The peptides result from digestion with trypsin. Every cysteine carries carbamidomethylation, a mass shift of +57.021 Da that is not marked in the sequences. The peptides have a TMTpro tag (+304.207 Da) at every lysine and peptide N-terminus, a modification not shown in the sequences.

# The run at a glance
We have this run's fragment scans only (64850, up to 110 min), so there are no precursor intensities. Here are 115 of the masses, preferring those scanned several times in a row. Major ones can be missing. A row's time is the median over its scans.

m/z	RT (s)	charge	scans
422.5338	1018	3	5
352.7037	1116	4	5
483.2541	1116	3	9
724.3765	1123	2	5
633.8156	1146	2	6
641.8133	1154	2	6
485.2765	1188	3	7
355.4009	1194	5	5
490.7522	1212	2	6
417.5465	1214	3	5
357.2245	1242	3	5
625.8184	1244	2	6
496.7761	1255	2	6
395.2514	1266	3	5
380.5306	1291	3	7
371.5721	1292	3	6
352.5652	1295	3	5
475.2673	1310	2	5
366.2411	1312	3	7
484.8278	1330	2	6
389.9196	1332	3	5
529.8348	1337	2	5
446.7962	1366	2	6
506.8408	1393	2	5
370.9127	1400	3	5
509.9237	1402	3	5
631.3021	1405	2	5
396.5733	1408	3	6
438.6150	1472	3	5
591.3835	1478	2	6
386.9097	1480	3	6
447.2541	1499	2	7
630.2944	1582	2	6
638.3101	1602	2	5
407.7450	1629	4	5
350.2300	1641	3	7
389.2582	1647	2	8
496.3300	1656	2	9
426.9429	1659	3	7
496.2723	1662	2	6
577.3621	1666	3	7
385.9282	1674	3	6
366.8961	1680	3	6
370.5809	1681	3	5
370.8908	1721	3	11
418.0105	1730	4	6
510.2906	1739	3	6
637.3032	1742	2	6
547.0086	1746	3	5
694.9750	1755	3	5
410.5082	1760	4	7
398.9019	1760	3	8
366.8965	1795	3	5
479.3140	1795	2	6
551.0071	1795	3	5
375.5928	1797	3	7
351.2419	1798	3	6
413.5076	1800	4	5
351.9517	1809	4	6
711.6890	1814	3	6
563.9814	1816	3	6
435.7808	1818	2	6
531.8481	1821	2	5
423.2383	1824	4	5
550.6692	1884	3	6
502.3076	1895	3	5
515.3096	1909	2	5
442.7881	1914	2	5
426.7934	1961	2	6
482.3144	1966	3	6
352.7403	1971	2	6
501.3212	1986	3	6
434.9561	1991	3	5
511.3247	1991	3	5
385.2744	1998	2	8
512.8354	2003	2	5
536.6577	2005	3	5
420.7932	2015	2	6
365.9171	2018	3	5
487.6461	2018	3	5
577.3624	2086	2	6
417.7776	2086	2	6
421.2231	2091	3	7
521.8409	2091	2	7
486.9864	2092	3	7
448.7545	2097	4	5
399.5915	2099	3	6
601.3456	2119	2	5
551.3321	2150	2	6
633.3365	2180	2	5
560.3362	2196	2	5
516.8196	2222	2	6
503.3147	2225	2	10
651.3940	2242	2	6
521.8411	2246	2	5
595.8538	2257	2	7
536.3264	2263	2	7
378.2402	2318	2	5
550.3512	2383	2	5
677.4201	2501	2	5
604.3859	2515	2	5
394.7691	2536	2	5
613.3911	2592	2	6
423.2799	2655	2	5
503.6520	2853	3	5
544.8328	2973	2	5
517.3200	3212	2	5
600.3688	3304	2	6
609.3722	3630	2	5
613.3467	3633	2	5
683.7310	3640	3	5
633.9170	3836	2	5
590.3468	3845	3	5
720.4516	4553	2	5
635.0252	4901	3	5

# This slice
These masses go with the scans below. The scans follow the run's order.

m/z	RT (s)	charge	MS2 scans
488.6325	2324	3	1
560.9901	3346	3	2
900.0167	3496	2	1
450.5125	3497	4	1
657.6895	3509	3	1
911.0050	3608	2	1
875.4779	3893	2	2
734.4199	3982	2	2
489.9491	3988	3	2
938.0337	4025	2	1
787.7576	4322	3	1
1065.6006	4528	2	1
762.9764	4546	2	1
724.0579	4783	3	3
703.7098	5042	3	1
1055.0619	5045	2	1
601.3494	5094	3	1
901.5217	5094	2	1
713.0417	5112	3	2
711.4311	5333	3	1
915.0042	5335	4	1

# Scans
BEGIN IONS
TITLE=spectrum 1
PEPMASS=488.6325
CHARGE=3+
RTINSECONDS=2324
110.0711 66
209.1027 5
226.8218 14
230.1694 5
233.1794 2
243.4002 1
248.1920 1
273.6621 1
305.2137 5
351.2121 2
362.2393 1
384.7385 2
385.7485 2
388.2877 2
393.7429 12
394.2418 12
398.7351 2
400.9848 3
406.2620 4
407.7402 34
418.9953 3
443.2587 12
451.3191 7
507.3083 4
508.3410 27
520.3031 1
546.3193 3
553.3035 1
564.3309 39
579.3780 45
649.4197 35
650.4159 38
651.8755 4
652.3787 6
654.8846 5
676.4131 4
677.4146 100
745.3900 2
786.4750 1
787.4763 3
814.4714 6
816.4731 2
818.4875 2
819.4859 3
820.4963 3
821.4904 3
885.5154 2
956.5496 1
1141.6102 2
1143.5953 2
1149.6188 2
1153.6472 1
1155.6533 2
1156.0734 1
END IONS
Peak annotations: 451.3191 (y1 +K), 508.3410 (y2 +G), 579.3780 (y3 +A), 650.4159 (y4 +A), 787.4763 (y5 +H), 394.2418 (y5^2+), 406.2620 (b1 +T), 507.3083 (b2 +T), 564.3309 (b3 +G), 677.4146 (b4 +L), 814.4714 (b5 +H), 407.7402 (b5^2+), 885.5154 (b6 +A), 443.2587 (b6^2+), 956.5496 (b7 +A), 546.3193 (b3-H2O), 398.7351 (b5-H2O^2+), 649.4197 (a4), 786.4750 (a5), 209.1027 (HA internal), 110.0711 (immonium H), 305.2137 (whole tag)
Best match: TTGLHAAGK
Certainty: 99%
Alternative assignments: none

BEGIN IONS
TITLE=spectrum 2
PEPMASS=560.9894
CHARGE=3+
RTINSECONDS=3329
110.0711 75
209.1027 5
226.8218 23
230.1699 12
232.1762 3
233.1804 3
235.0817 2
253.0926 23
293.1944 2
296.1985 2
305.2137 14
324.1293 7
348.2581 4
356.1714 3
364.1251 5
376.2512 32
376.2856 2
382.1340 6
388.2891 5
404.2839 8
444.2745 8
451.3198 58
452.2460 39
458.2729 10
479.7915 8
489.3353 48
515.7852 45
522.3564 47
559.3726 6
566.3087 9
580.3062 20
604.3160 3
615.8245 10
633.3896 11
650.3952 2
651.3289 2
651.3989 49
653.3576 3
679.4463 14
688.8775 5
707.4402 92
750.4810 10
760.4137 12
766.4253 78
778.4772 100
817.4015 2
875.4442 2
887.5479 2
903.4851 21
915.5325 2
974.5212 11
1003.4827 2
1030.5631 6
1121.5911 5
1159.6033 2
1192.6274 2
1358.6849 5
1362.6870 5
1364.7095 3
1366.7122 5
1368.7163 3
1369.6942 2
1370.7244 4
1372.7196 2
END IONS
Peak annotations: 451.3198 (y1 +K), 522.3564 (y2 +A), 651.3989 (y3 +E), 766.4253 (y4 +D), 903.4851 (y5 +H), 452.2460 (y5^2+), 974.5212 (y6 +A), 1121.5911 (y7 +F), 1192.6274 (y8 +A), 653.3576 (y9^2+ +L), 376.2512 (b1 +A), 489.3353 (b2 +L), 707.4402 (b4 +AF), 778.4772 (b5 +A), 915.5325 (b6 +H), 458.2729 (b6^2+), 1030.5631 (b7 +D), 515.7852 (b7^2+), 1159.6033 (b8 +E), 580.3062 (b8^2+), 615.8245 (b9^2+ +A), 633.3896 (y3-H2O), 348.2581 (a1), 679.4463 (a4), 750.4810 (a5), 209.1027 (AH internal), 253.0926 (HD internal), 324.1293 (AHD internal), 356.1714 (FAH internal), 364.1251 (HDE-H2O internal), 382.1340 (HDE internal), 110.0711 (immonium H), 305.2137 (whole tag)
Best match: ALAFAHDEAK
Certainty: 99%
Alternative assignments: none

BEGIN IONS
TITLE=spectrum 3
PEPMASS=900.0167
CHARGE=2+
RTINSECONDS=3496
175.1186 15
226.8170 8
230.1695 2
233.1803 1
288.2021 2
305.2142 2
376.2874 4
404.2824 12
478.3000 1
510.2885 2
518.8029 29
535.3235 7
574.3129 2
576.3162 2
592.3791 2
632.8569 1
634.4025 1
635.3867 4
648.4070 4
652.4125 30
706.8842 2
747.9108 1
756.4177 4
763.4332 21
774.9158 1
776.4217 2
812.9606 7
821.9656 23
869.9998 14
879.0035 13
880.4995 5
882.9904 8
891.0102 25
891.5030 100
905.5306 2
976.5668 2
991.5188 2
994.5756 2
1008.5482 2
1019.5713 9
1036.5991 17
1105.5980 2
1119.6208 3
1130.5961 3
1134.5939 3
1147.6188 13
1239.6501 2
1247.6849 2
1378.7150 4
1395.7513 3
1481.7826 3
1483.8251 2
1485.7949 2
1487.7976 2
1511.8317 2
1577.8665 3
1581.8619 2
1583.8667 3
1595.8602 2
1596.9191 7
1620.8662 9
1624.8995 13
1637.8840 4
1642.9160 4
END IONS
Peak annotations: 175.1186 (y1 +R), 288.2021 (y2 +L), 652.4125 (y6), 1036.5991 (y9 +NNR), 518.8029 (y9^2+), 576.3162 (y10^2+ +D), 632.8569 (y11^2+ +I), 1395.7513 (y12 +M), 404.2824 (b1 +V), 535.3235 (b2 +M), 648.4070 (b3 +I), 763.4332 (b4 +D), 991.5188 (b6 +NN), 1147.6188 (b7 +R), 574.3129 (b7^2+), 706.8842 (b10^2+ +PPA), 1511.8317 (b11 +V), 756.4177 (b11^2+), 1624.8995 (b12 +L), 812.9606 (b12^2+), 635.3867 (y6-NH3), 905.5306 (y8-NH3), 1019.5713 (y9-NH3), 510.2885 (y9-NH3^2+), 1134.5939 (y10-NH3), 1247.6849 (y11-NH3), 1378.7150 (y12-NH3), 1130.5961 (b7-NH3), 747.9108 (b11-NH3^2+), 376.2874 (a1), 1119.6208 (a7), 1483.8251 (a11), 1596.9191 (a12), 891.0102 (precursor-H2O^2+), 891.5030 (precursor-NH3^2+), 478.3000 (PPAVL internal), 305.2142 (whole tag)
Best match: VMIDNNRPPAVLR
Certainty: 99%
Alternative assignments: none

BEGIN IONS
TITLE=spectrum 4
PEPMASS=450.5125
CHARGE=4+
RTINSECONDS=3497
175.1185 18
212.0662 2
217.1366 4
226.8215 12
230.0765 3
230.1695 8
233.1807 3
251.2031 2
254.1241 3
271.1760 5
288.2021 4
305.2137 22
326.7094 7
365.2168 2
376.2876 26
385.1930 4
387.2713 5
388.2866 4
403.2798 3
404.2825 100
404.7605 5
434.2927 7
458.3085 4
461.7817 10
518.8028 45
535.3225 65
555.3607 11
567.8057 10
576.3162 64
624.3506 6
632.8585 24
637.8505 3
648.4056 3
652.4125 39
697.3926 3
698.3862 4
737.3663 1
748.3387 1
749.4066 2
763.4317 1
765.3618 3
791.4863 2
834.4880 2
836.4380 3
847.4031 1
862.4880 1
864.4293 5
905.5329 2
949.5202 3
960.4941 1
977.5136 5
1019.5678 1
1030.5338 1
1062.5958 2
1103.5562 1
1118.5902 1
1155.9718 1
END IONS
The same neutral mass as scan 3, in a different charge state and at about the same time. Recurring here: that scan's b3, b4, y1, y2, y6, y9^2+, y10^2+ and y11^2+.
Peak annotations: 175.1185 (y1 +R), 288.2021 (y2 +L), 387.2713 (y3 +V), 458.3085 (y4 +A), 555.3607 (y5 +P), 652.4125 (y6 +P), 326.7094 (y6^2+), 404.7605 (y7^2+ +R), 461.7817 (y8^2+ +N), 518.8028 (y9^2+ +N), 576.3162 (y10^2+ +D), 632.8585 (y11^2+ +I), 404.2825 (b1 +V), 535.3225 (b2 +M), 648.4056 (b3 +I), 763.4317 (b4 +D), 271.1760 (y2-NH3), 791.4863 (y7-NH3), 905.5329 (y8-NH3), 1019.5678 (y9-NH3), 567.8057 (y10-NH3^2+), 624.3506 (y11-NH3^2+), 376.2876 (a1), 230.0765 (DN internal), 365.2168 (PPAV internal), 385.1930 (NNR internal), 305.2137 (whole tag)
Best match: VMIDNNRPPAVLR
Certainty: 99%
Alternative assignments: none

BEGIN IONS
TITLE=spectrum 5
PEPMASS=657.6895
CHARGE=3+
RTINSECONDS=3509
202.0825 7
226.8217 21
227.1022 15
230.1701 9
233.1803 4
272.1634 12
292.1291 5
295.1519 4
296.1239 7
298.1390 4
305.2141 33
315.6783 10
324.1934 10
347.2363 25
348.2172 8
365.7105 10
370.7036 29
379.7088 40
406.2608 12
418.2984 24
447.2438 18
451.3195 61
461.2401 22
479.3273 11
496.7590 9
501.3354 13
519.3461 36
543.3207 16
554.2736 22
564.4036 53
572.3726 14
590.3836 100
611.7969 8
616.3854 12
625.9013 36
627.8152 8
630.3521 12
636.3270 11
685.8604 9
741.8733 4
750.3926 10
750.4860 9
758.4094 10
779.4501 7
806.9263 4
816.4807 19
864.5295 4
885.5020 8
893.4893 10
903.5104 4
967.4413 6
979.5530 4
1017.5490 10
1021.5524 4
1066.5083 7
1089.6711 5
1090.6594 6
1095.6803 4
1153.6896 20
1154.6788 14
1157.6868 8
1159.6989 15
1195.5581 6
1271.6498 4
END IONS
Peak annotations: 451.3195 (y1 +K), 564.4036 (y2 +L), 750.4860 (y3 +W), 864.5295 (y4 +N), 979.5530 (y5 +D), 406.2608 (b1 +T), 543.3207 (b2 +H), 272.1634 (b2^2+), 630.3521 (b3 +S), 315.6783 (b3^2+), 758.4094 (b4 +Q), 379.7088 (b4^2+), 461.2401 (b5^2+ +Y), 496.7590 (b6^2+ +A), 554.2736 (b7^2+ +D), 370.7036 (b4-H2O^2+), 305.2141 (whole tag)
Best match: THSQYADNWLK
Certainty: 99%
Alternative assignments: none

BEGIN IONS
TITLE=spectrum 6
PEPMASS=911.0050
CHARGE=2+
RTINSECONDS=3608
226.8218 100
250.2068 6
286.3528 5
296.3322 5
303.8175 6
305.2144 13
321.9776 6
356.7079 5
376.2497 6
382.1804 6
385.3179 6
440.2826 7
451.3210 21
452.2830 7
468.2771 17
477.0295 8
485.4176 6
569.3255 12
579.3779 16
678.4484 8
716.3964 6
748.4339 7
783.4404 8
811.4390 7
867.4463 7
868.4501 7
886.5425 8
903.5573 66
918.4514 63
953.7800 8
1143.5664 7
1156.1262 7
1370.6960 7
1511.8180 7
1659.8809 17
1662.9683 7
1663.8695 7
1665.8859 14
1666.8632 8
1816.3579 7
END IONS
Peak annotations: 451.3210 (y1 +K), 579.3779 (y2 +Q), 678.4484 (y3 +V), 903.5573 (y5 +PQ), 452.2830 (y5^2+), 468.2771 (b1 +Y), 569.3255 (b2 +T), 716.3964 (b3 +F), 918.4514 (b5 +SD), 1143.5664 (b7 +PQ), 1370.6960 (b9 +VQ), 886.5425 (y5-NH3), 440.2826 (a1), 305.2144 (whole tag)
Best match: YTFSDPQVQK
Certainty: 99%
Alternative assignments: none

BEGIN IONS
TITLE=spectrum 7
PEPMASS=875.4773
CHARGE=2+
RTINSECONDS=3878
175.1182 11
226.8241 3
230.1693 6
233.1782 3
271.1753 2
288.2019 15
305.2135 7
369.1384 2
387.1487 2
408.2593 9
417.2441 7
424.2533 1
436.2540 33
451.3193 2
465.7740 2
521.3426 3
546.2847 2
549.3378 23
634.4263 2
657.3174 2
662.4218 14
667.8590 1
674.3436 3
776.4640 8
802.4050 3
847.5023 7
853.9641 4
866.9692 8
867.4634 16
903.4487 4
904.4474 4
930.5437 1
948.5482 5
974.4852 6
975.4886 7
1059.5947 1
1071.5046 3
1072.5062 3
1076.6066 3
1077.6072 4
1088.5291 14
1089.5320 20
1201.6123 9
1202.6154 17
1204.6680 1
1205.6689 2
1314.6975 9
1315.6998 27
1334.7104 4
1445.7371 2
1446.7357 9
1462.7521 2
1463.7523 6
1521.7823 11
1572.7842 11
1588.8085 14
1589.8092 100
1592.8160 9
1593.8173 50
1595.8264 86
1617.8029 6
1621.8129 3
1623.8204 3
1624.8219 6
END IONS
Peak annotations: 175.1182 (y1 +R), 288.2019 (y2 +L), 417.2441 (y3 +E), 546.2847 (y4 +E), 674.3436 (y5 +Q), 802.4050 (y6 +Q), 903.4487 (y7 +T), 974.4852 (y8 +A), 1088.5291 (y9 +N), 1201.6123 (y10 +I), 1314.6975 (y11 +L), 436.2540 (b1 +M), 549.3378 (b2 +L), 662.4218 (b3 +I), 776.4640 (b4 +N), 847.5023 (b5 +A), 948.5482 (b6 +T), 1076.6066 (b7 +Q), 1204.6680 (b8 +Q), 1462.7521 (b10 +EE), 271.1753 (y2-NH3), 657.3174 (y5-NH3), 1071.5046 (y9-NH3), 930.5437 (b6-H2O), 1315.6998 (b9-H2O), 408.2593 (a1), 521.3426 (a2), 634.4263 (a3), 866.9692 (precursor-NH3^2+), 369.1384 (QEE-H2O internal), 387.1487 (QEE internal), 305.2135 (whole tag), 867.4634 (precursor-NH3^2+ M+1), 904.4474 (y7 M+1), 975.4886 (y8 M+1), 1072.5062 (y9-NH3 M+1), 1077.6072 (b7 M+1)
Best match: MLINATQQEELR
Certainty: 99%
Alternative assignments: none

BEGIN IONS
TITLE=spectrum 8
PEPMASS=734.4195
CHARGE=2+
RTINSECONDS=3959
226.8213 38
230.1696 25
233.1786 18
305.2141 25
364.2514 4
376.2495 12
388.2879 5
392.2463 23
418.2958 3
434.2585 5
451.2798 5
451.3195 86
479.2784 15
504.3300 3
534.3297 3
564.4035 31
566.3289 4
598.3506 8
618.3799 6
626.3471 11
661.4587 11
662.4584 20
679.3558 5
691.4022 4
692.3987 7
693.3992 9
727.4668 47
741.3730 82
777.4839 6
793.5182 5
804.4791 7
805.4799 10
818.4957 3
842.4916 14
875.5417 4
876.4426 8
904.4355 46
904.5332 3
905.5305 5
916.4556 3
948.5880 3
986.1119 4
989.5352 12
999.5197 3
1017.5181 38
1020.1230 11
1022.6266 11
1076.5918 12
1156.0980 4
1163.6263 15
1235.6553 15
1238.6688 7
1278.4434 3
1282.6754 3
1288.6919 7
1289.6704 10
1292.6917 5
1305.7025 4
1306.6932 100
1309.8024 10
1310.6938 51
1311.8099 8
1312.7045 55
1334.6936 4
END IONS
Peak annotations: 451.3195 (y1 +K), 564.4035 (y2 +L), 727.4668 (y3 +Y), 842.4916 (y4 +D), 1076.5918 (y6 +SF), 392.2463 (b1 +S), 479.2784 (b2 +S), 626.3471 (b3 +F), 741.3730 (b4 +D), 904.4355 (b5 +Y), 1017.5181 (b6 +L), 364.2514 (a1), 451.2798 (a2), 598.3506 (a3), 876.4426 (a5), 305.2141 (whole tag)
Best match: SSFDYLK
Certainty: 99%
Alternative assignments: none

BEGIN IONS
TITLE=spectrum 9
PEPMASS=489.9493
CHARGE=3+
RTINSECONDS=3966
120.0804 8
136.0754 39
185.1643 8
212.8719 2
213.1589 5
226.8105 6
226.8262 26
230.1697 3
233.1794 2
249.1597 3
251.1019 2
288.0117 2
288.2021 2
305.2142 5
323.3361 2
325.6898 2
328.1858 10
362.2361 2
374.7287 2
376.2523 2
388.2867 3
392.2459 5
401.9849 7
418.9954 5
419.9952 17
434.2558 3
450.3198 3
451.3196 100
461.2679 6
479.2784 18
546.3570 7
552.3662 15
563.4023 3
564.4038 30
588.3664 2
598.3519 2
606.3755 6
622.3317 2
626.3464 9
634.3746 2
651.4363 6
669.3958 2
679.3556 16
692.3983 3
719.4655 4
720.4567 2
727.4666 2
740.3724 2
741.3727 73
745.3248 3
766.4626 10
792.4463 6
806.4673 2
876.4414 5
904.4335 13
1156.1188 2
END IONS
The same neutral mass as scan 8, at another charge and at about the same time. Shared peaks include that scan's b1, b2, b3, b4, b5, y1, y2 and y3.
Peak annotations: 451.3196 (y1 +K), 564.4038 (y2 +L), 727.4666 (y3 +Y), 392.2459 (b1 +S), 479.2784 (b2 +S), 626.3464 (b3 +F), 741.3727 (b4 +D), 904.4335 (b5 +Y), 461.2679 (b2-H2O), 598.3519 (a3), 876.4414 (a5), 120.0804 (immonium F), 136.0754 (immonium Y), 305.2142 (whole tag)
Best match: SSFDYLK
Certainty: 99%
Alternative assignments: none

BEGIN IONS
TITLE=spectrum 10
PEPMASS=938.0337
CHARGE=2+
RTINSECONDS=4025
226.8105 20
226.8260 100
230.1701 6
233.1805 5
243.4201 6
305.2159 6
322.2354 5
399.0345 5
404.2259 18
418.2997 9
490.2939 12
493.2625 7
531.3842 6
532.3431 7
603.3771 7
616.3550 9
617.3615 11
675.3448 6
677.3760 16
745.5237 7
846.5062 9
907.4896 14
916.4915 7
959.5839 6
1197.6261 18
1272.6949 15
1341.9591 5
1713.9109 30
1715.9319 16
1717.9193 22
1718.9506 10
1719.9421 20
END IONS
Peak annotations: 404.2259 (y3 +TQR), 675.3448 (y6 +GVD), 916.4915 (y8 +IQ), 1272.6949 (y12), 490.2939 (b2 +GQ), 603.3771 (b3 +I), 846.5062 (b6 +SGV), 959.5839 (b7 +L), 305.2159 (whole tag)
Best match: GQISGVLIQGVDTQR
Certainty: 90%
Alternative assignments: none

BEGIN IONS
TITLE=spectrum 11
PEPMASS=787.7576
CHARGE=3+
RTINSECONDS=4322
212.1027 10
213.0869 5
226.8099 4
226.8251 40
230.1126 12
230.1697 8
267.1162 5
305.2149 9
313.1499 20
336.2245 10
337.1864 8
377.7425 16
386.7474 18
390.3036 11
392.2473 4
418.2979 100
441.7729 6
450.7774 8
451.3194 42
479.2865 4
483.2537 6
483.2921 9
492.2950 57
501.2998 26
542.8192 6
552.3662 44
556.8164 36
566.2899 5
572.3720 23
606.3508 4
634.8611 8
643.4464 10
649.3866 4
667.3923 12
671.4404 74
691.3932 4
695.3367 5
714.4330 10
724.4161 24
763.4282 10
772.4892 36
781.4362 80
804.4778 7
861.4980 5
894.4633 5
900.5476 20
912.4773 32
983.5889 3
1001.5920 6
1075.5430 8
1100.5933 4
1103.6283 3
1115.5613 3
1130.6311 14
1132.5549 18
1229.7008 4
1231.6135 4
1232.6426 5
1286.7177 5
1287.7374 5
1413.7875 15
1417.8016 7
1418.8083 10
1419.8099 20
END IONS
Peak annotations: 451.3194 (y1 +K), 552.3662 (y2 +T), 667.3923 (y3 +D), 724.4161 (y4 +G), 781.4362 (y5 +G), 912.4773 (y6 +M), 1075.5430 (y7 +Y), 1132.5549 (y8 +G), 418.2979 (b1 +L), 572.3720 (b3 +PG), 671.4404 (b4 +V), 772.4892 (b5 +T), 900.5476 (b6 +Q), 1001.5920 (b7 +T), 1130.6311 (b8 +E), 1229.7008 (b9 +V), 1286.7177 (b10 +G), 649.3866 (y3-H2O), 763.4282 (y5-H2O), 894.4633 (y6-H2O), 983.5889 (b7-H2O), 390.3036 (a1), 643.4464 (a4), 212.1027 (TQ-H2O internal), 230.1126 (TQ internal), 483.2537 (PGVTQ internal), 305.2149 (whole tag)
Best match: LPGVTQTEVGYMGGDTK
Certainty: 99%
Alternative assignments: none

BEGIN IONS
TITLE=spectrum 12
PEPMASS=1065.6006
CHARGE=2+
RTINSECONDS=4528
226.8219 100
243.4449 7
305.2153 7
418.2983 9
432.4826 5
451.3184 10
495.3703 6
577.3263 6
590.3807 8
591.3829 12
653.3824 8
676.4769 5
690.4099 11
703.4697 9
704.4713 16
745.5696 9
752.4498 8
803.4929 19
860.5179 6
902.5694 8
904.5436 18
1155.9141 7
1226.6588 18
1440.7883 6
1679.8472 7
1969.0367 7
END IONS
Peak annotations: 451.3184 (y1 +K), 653.3824 (y3 +SD), 752.4498 (y4 +V), 1226.6588 (y8), 1440.7883 (y10 +LT), 577.3263 (b3 +QSG), 690.4099 (b4 +L), 803.4929 (b5 +L), 904.5436 (b6 +T), 305.2153 (whole tag)
Best match: QSGLLTPTFEVSDK
Certainty: 99%
Alternative assignments: none

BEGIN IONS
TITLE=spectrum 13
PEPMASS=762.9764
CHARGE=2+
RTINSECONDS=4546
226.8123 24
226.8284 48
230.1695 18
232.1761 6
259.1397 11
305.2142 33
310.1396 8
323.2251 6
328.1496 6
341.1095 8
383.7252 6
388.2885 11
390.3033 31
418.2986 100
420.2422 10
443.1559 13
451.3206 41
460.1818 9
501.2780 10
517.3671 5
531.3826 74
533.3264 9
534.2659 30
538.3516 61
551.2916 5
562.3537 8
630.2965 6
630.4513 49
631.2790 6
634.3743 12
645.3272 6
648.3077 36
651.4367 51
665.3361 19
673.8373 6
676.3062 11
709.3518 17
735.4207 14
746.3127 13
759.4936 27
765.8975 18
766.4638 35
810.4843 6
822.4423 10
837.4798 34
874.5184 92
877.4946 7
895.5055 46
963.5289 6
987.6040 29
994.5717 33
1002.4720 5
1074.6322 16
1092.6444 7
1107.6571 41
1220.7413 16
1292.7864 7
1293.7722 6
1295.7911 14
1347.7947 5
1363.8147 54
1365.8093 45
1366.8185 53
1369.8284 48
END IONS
Peak annotations: 451.3206 (y1 +K), 538.3516 (y2 +S), 651.4367 (y3 +I), 766.4638 (y4 +D), 895.5055 (y5 +E), 994.5717 (y6 +V), 1107.6571 (y7 +L), 418.2986 (b1 +L), 531.3826 (b2 +L), 630.4513 (b3 +V), 759.4936 (b4 +E), 874.5184 (b5 +D), 987.6040 (b6 +I), 1074.6322 (b7 +S), 877.4946 (y5-H2O), 390.3033 (a1), 305.2142 (whole tag)
Best match: LLVEDISK
Certainty: 99%
Alternative assignments: none

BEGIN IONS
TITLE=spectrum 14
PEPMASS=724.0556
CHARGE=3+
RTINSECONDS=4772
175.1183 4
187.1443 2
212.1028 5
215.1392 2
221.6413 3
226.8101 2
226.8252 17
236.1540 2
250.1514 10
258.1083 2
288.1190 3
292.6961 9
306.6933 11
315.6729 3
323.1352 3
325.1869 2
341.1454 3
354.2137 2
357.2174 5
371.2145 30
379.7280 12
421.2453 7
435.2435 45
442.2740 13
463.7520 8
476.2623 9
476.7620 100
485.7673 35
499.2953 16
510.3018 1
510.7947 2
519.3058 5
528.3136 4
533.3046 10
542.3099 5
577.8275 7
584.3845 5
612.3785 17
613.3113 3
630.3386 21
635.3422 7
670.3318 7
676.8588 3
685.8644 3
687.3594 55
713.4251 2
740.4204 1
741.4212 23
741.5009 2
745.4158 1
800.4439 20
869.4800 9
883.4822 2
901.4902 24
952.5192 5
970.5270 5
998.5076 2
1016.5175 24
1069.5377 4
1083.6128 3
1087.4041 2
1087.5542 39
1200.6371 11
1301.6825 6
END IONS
Peak annotations: 175.1183 (y1 +R), 476.2623 (y4 +GIM), 630.3386 (y6 +PG), 315.6729 (y6^2+), 687.3594 (y7 +G), 800.4439 (y8 +L), 901.4902 (y9 +T), 1016.5175 (y10 +D), 1087.5542 (y11 +A), 1200.6371 (y12 +I), 1301.6825 (y13 +T), 442.2740 (b1 +H), 221.6413 (b1^2+), 499.2953 (b2 +G), 250.1514 (b2^2+), 612.3785 (b3 +L), 306.6933 (b3^2+), 741.4212 (b4 +E), 371.2145 (b4^2+), 869.4800 (b5 +Q), 435.2435 (b5^2+), 970.5270 (b6 +T), 485.7673 (b6^2+), 1083.6128 (b7 +I), 542.3099 (b7^2+), 577.8275 (b8^2+ +A), 635.3422 (b9^2+ +D), 685.8644 (b10^2+ +T), 613.3113 (y6-NH3), 670.3318 (y7-NH3), 883.4822 (y9-H2O), 998.5076 (y10-H2O), 1069.5377 (y11-H2O), 952.5192 (b6-H2O), 476.7620 (b6-H2O^2+), 533.3046 (b7-H2O^2+), 676.8588 (b10-H2O^2+), 584.3845 (a3), 713.4251 (a4), 187.1443 (TI-CO internal), 212.1028 (GPG internal), 215.1392 (TI internal), 258.1083 (EQ internal), 288.1190 (ADT internal), 325.1869 (LGPG internal)
Best match: HGLEQTIADTLGPGGIMR
Certainty: 99%
Alternative assignments: none

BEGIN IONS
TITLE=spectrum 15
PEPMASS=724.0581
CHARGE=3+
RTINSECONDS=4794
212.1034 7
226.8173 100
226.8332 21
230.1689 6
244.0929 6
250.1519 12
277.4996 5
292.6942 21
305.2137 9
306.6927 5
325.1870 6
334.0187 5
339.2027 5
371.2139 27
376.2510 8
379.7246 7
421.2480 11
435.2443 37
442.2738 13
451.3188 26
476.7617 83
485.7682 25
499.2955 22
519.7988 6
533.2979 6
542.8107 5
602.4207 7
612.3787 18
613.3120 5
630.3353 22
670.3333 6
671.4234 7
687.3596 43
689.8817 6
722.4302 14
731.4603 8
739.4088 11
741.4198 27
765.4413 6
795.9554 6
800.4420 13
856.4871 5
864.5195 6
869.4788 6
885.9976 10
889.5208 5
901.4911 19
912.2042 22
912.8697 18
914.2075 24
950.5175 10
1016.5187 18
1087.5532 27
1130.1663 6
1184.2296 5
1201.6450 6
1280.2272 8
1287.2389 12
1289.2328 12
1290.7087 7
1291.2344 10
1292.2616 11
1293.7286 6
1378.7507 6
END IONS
The same precursor as scan 14 and at about the same time. The peaks in common include that scan's b5^2+, b6^2+, y6, y7, y8, y9, y10 and y11.
Peak annotations: 630.3353 (y6), 687.3596 (y7 +G), 800.4420 (y8 +L), 901.4911 (y9 +T), 1016.5187 (y10 +D), 1087.5532 (y11 +A), 442.2738 (b1 +H), 499.2955 (b2 +G), 250.1519 (b2^2+), 612.3787 (b3 +L), 306.6927 (b3^2+), 741.4198 (b4 +E), 371.2139 (b4^2+), 869.4788 (b5 +Q), 435.2443 (b5^2+), 485.7682 (b6^2+ +T), 613.3120 (y6-NH3), 670.3333 (y7-NH3), 476.7617 (b6-H2O^2+), 533.2979 (b7-H2O^2+), 212.1034 (GPG internal), 325.1870 (LGPG internal), 305.2137 (whole tag)
Best match: HGLEQTIADTLGPGGIMR
Certainty: 99%
Alternative assignments: none

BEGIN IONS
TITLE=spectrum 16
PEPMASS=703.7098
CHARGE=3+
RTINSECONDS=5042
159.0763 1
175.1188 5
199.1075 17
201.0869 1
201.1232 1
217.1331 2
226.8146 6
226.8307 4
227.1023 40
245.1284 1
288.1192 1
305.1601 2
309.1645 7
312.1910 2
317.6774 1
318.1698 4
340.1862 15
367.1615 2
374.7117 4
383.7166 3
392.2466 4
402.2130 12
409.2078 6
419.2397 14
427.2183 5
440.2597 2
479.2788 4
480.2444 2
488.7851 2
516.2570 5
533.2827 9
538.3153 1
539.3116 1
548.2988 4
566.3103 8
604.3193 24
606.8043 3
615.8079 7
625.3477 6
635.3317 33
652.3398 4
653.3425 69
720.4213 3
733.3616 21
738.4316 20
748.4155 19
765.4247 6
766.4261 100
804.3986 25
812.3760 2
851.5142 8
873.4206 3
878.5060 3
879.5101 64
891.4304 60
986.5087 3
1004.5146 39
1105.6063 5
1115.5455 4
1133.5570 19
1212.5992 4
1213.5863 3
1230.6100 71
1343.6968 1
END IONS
Peak annotations: 175.1188 (y1 +R), 419.2397 (y3 +PF), 533.2827 (y4 +N), 604.3193 (y5 +A), 733.3616 (y6 +E), 804.3986 (y7 +A), 891.4304 (y8 +S), 1004.5146 (y9 +L), 1133.5570 (y10 +E), 1230.6100 (y11 +P), 615.8079 (y11^2+), 1343.6968 (y12 +L), 392.2466 (b1 +S), 479.2788 (b2 +S), 566.3103 (b3 +S), 653.3425 (b4 +S), 766.4261 (b5 +L), 879.5101 (b6 +L), 1105.6063 (b8 +PE), 305.1601 (y2-NH3), 402.2130 (y3-NH3), 516.2570 (y4-NH3), 873.4206 (y8-H2O), 986.5087 (y9-H2O), 1115.5455 (y10-H2O), 1212.5992 (y11-H2O), 1213.5863 (y11-NH3), 606.8043 (y11-H2O^2+), 548.2988 (b3-H2O), 635.3317 (b4-H2O), 748.4155 (b5-H2O), 538.3153 (a3), 625.3477 (a4), 738.4316 (a5), 851.5142 (a6), 159.0763 (SA internal), 199.1075 (PE-CO internal), 201.0869 (AE internal), 201.1232 (SL internal), 217.1331 (PF-CO internal), 227.1023 (PE internal), 245.1284 (PF internal), 288.1192 (SAE internal), 340.1862 (LPE internal), 427.2183 (PELS internal)
Best match: SSSSLLPELSAEANPFR
Certainty: 99%
Alternative assignments: none

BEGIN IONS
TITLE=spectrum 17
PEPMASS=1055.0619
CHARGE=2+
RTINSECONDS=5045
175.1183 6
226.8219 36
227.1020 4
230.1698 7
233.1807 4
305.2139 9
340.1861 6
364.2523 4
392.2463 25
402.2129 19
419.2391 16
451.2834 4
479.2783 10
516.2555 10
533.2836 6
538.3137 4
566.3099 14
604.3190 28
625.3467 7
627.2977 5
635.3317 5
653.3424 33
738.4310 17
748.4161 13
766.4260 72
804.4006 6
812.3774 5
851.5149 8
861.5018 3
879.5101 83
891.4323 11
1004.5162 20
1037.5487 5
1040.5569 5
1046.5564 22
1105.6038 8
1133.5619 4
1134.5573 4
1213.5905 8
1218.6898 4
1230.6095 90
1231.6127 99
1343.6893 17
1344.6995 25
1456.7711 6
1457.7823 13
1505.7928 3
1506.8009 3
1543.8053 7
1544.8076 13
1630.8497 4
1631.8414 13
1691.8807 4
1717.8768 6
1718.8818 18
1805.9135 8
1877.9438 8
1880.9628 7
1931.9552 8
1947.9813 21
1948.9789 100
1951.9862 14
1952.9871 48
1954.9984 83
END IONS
Same neutral mass as scan 16, in a different charge state and at about the same time. The peaks in common include scan 16's y4, y5, y7, y8, y9, y10, y11 and y12.
Peak annotations: 175.1183 (y1 +R), 419.2391 (y3 +PF), 533.2836 (y4 +N), 604.3190 (y5 +A), 804.4006 (y7 +AE), 891.4323 (y8 +S), 1004.5162 (y9 +L), 1133.5619 (y10 +E), 1230.6095 (y11 +P), 1343.6893 (y12 +L), 1456.7711 (y13 +L), 1543.8053 (y14 +S), 1630.8497 (y15 +S), 1717.8768 (y16 +S), 392.2463 (b1 +S), 479.2783 (b2 +S), 566.3099 (b3 +S), 653.3424 (b4 +S), 766.4260 (b5 +L), 879.5101 (b6 +L), 1105.6038 (b8 +PE), 1218.6898 (b9 +L), 1505.7928 (b12 +SAE), 402.2129 (y3-NH3), 516.2555 (y4-NH3), 1213.5905 (y11-NH3), 635.3317 (b4-H2O), 748.4161 (b5-H2O), 861.5018 (b6-H2O), 364.2523 (a1), 451.2834 (a2), 538.3137 (a3), 625.3467 (a4), 738.4310 (a5), 851.5149 (a6), 1046.5564 (precursor-NH3^2+), 227.1020 (PE internal), 340.1861 (LPE internal), 627.2977 (PELSAE internal), 305.2139 (whole tag), 1134.5573 (y10 M+1), 1231.6127 (y11 M+1), 1344.6995 (y12 M+1), 1506.8009 (b12 M+1)
Best match: SSSSLLPELSAEANPFR
Certainty: 99%
Alternative assignments: none

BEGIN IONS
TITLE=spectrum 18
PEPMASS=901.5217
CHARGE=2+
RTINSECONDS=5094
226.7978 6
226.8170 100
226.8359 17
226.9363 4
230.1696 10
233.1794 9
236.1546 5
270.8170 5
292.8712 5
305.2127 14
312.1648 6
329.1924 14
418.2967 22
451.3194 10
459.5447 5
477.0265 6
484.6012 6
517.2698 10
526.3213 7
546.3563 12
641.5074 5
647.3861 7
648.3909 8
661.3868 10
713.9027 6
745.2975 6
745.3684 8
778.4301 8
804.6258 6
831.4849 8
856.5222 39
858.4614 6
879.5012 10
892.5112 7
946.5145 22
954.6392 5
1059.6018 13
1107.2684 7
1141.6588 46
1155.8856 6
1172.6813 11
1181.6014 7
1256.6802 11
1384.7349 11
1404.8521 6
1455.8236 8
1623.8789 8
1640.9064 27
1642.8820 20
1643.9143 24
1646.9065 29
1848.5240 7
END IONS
Peak annotations: 329.1924 (y3 +PGR), 517.2698 (y5 +ST), 856.5222 (y8 +ILI), 1141.6588 (y11 +GID), 1256.6802 (y12 +D), 1384.7349 (y13 +Q), 418.2967 (b1 +L), 546.3563 (b2 +Q), 661.3868 (b3 +D), 831.4849 (b5 +GI), 946.5145 (b6 +D), 1059.6018 (b7 +I), 1172.6813 (b8 +L), 312.1648 (y3-NH3), 1455.8236 (b11-H2O), 892.5112 (precursor-H2O^2+), 305.2127 (whole tag)
Best match: LQDGIDILISTPGR
Certainty: 99%
Alternative assignments: none

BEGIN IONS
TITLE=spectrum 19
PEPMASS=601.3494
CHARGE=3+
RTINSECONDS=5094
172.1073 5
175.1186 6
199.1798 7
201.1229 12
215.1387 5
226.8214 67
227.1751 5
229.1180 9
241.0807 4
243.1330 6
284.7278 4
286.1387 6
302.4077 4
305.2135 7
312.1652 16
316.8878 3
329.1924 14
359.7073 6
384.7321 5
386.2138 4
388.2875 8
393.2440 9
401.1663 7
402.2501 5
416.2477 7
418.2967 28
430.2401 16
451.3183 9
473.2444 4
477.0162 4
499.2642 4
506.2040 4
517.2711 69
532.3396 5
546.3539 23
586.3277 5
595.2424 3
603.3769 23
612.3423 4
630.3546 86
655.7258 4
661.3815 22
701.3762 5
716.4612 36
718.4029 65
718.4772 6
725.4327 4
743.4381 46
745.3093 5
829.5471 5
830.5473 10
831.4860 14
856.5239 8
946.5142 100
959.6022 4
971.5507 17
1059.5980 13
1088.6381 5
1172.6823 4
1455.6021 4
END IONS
The same neutral mass as scan 18, at another charge and at about the same time. Shared peaks include that scan's b3, b5, b6, b7, b8, y3, y5 and y8.
Peak annotations: 175.1186 (y1 +R), 329.1924 (y3 +PG), 430.2401 (y4 +T), 517.2711 (y5 +S), 630.3546 (y6 +I), 743.4381 (y7 +L), 856.5239 (y8 +I), 971.5507 (y9 +D), 418.2967 (b1 +L), 546.3539 (b2 +Q), 661.3815 (b3 +D), 718.4029 (b4 +G), 831.4860 (b5 +I), 946.5142 (b6 +D), 1059.5980 (b7 +I), 1172.6823 (b8 +L), 312.1652 (y3-NH3), 499.2642 (y5-H2O), 612.3423 (y6-H2O), 725.4327 (y7-H2O), 701.3762 (b4-NH3), 199.1798 (IL-CO internal), 201.1229 (IS internal), 227.1751 (IL internal), 229.1180 (ID internal), 286.1387 (DGI internal), 401.1663 (DGID internal), 305.2135 (whole tag)
Best match: LQDGIDILISTPGR
Certainty: 99%
Alternative assignments: none

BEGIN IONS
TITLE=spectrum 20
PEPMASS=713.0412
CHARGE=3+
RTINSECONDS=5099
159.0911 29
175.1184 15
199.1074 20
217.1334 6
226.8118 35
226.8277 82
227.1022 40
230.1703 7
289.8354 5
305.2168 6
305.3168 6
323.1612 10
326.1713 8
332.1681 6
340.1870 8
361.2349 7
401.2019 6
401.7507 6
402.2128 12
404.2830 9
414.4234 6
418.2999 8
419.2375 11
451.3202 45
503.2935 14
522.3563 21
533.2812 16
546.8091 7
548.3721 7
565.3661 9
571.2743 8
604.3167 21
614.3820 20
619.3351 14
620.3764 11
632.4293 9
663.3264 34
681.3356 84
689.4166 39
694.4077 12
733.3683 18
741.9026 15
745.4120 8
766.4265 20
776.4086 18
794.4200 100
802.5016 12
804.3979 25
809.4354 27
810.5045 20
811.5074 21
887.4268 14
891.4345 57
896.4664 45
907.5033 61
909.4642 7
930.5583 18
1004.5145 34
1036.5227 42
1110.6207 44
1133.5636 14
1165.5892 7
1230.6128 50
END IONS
Peak annotations: 175.1184 (y1 +R), 419.2375 (y3 +PF), 533.2812 (y4 +N), 604.3167 (y5 +A), 733.3683 (y6 +E), 804.3979 (y7 +A), 891.4345 (y8 +S), 1004.5145 (y9 +L), 1133.5636 (y10 +E), 1230.6128 (y11 +P), 681.3356 (b4), 794.4200 (b5 +L), 907.5033 (b6 +L), 402.2128 (y3-NH3), 663.3264 (b4-H2O), 776.4086 (b5-H2O), 766.4265 (a5), 199.1074 (PE-CO internal), 227.1022 (PE internal), 340.1870 (LPE internal), 401.2019 (ELSA internal)
Best match: S[Formyl]SSSLLPELSAEANPFR
Certainty: 20%
Alternative assignments: SS[Formyl]SSLLPELSAEANPFR (confidence 20%); SSS[Formyl]SLLPELSAEANPFR (confidence 20%); SSSS[Formyl]LLPELSAEANPFR (confidence 20%)
Localization is not certain.

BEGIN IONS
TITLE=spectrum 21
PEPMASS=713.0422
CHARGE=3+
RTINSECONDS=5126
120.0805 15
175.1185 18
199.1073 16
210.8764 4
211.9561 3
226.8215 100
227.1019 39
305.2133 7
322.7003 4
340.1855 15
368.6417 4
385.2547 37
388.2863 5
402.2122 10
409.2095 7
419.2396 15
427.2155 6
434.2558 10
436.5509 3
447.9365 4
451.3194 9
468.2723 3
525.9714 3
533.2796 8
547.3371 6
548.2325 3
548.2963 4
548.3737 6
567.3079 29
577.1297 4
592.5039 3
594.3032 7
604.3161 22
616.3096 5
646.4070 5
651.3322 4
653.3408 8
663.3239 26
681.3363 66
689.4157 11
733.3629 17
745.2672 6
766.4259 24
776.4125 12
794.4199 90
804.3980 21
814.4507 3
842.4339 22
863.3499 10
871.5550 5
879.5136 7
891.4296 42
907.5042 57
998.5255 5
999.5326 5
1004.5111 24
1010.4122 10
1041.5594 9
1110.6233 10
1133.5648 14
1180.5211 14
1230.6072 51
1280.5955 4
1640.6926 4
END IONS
Peak annotations: 175.1185 (y1 +R), 419.2396 (y3 +PF), 533.2796 (y4 +N), 604.3161 (y5 +A), 733.3629 (y6 +E), 804.3980 (y7 +A), 891.4296 (y8 +S), 1004.5111 (y9 +L), 1133.5648 (y10 +E), 1230.6072 (y11 +P), 594.3032 (b3 +S[Formyl]SS), 681.3363 (b4 +S), 794.4199 (b5 +L), 907.5042 (b6 +L), 402.2122 (y3-NH3), 663.3239 (b4-H2O), 776.4125 (b5-H2O), 653.3408 (a4), 766.4259 (a5), 879.5136 (a6), 199.1073 (PE-CO internal), 227.1019 (PE internal), 340.1855 (LPE internal), 427.2155 (PELS internal), 120.0805 (immonium F), 305.2133 (whole tag)
Best match: S[Formyl]SSSLLPELSAEANPFR
Certainty: 25%
Alternative assignments: SS[Formyl]SSLLPELSAEANPFR (confidence 25%); SSS[Formyl]SLLPELSAEANPFR (confidence 25%); SSSS[Formyl]LLPELSAEANPFR (confidence 10%)
Localization is not certain.

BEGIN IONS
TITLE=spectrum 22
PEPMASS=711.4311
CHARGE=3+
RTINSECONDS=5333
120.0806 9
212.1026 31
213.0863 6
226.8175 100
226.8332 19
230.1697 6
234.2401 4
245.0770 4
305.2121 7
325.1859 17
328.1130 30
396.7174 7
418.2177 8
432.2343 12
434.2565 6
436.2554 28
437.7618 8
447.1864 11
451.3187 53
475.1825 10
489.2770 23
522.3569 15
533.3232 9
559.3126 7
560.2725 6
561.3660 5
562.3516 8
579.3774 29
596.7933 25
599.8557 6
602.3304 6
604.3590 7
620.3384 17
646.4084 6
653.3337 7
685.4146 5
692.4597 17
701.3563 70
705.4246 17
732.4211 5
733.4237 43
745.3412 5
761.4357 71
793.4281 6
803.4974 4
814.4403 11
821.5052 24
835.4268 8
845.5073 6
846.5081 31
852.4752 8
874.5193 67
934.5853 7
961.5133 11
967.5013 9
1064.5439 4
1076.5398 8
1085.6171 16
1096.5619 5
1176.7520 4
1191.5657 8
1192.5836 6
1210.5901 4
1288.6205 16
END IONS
Peak annotations: 451.3187 (y1 +K), 579.3774 (y2 +Q), 692.4597 (y3 +L), 821.5052 (y4 +E), 934.5853 (y5 +I), 434.2565 (b1 +Q[Deamidated]), 533.3232 (b2 +V), 646.4084 (b3 +I), 761.4357 (b4 +D), 874.5193 (b5 +I), 1085.6171 (b7 +PN), 561.3660 (y2-H2O), 562.3516 (y2-NH3), 803.4974 (y4-H2O), 705.4246 (precursor-H2O^3+), 325.1859 (IPN internal), 305.2121 (whole tag)
Best match: Q[Deamidated]VIDIPNLIELQK
Certainty: 99%
Alternative assignments: none

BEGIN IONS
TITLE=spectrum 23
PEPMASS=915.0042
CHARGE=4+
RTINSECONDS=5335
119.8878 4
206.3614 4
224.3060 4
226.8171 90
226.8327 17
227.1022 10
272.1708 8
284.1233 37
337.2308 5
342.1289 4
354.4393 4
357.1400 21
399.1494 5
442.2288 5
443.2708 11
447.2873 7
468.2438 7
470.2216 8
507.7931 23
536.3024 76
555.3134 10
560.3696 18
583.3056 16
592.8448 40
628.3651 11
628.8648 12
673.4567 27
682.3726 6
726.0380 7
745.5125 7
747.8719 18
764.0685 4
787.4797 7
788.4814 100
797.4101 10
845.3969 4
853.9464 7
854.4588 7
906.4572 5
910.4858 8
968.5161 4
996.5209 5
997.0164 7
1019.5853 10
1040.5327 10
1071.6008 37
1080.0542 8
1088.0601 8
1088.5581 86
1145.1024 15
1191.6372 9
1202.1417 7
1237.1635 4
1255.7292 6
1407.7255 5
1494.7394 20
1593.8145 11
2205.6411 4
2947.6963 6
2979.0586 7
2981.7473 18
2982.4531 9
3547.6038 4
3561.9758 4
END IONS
Peak annotations: 272.1708 (y2 +PR), 1019.5853 (y6), 1191.6372 (y8 +GD), 1407.7255 (y10 +SE), 1494.7394 (y11 +S), 747.8719 (y11^2+), 1593.8145 (y12 +V), 797.4101 (y12^2+), 853.9464 (y13^2+ +L), 910.4858 (y14^2+ +L), 996.5209 (y16^2+ +GD), 1088.5581 (y18^2+ +PS), 726.0380 (y18^3+), 1145.1024 (y19^2+ +L), 1237.1635 (y21^2+ +AL), 447.2873 (b2 +AA), 560.3696 (b3 +I), 673.4567 (b4 +L), 788.4814 (b5 +D), 1071.6008 (b8 +PEG), 1255.7292 (b10 +LA), 1080.0542 (y18-NH3^2+), 227.1022 (PE internal), 284.1233 (PEG internal), 342.1289 (DPE internal), 357.1400 (PSGD internal), 399.1494 (DPEG internal), 468.2438 (PEGLA internal), 470.2216 (PSGDL internal), 583.3056 (PSGDLL internal), 997.0164 (y16^2+ M+1)
Best match: AAILDPEGLALLPSGDLLVSSEGDNNSKPR
Certainty: 99%
Alternative assignments: none

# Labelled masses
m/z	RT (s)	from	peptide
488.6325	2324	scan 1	TTGLHAAGK
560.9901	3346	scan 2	ALAFAHDEAK
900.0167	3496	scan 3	VMIDNNRPPAVLR
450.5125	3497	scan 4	VMIDNNRPPAVLR
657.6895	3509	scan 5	THSQYADNWLK
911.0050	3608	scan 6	YTFSDPQVQK
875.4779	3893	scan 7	MLINATQQEELR
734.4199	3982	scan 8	SSFDYLK
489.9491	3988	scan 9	SSFDYLK
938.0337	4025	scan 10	GQISGVLIQGVDTQR
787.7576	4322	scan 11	LPGVTQTEVGYMGGDTK
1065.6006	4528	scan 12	QSGLLTPTFEVSDK
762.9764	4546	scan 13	LLVEDISK
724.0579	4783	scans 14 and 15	HGLEQTIADTLGPGGIMR
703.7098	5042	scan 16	SSSSLLPELSAEANPFR
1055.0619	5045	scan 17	SSSSLLPELSAEANPFR
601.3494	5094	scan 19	LQDGIDILISTPGR
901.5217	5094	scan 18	LQDGIDILISTPGR
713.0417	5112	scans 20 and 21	S[Formyl]SSSLLPELSAEANPFR (site uncertain)
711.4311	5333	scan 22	Q[Deamidated]VIDIPNLIELQK
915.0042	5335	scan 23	AAILDPEGLALLPSGDLLVSSEGDNNSKPR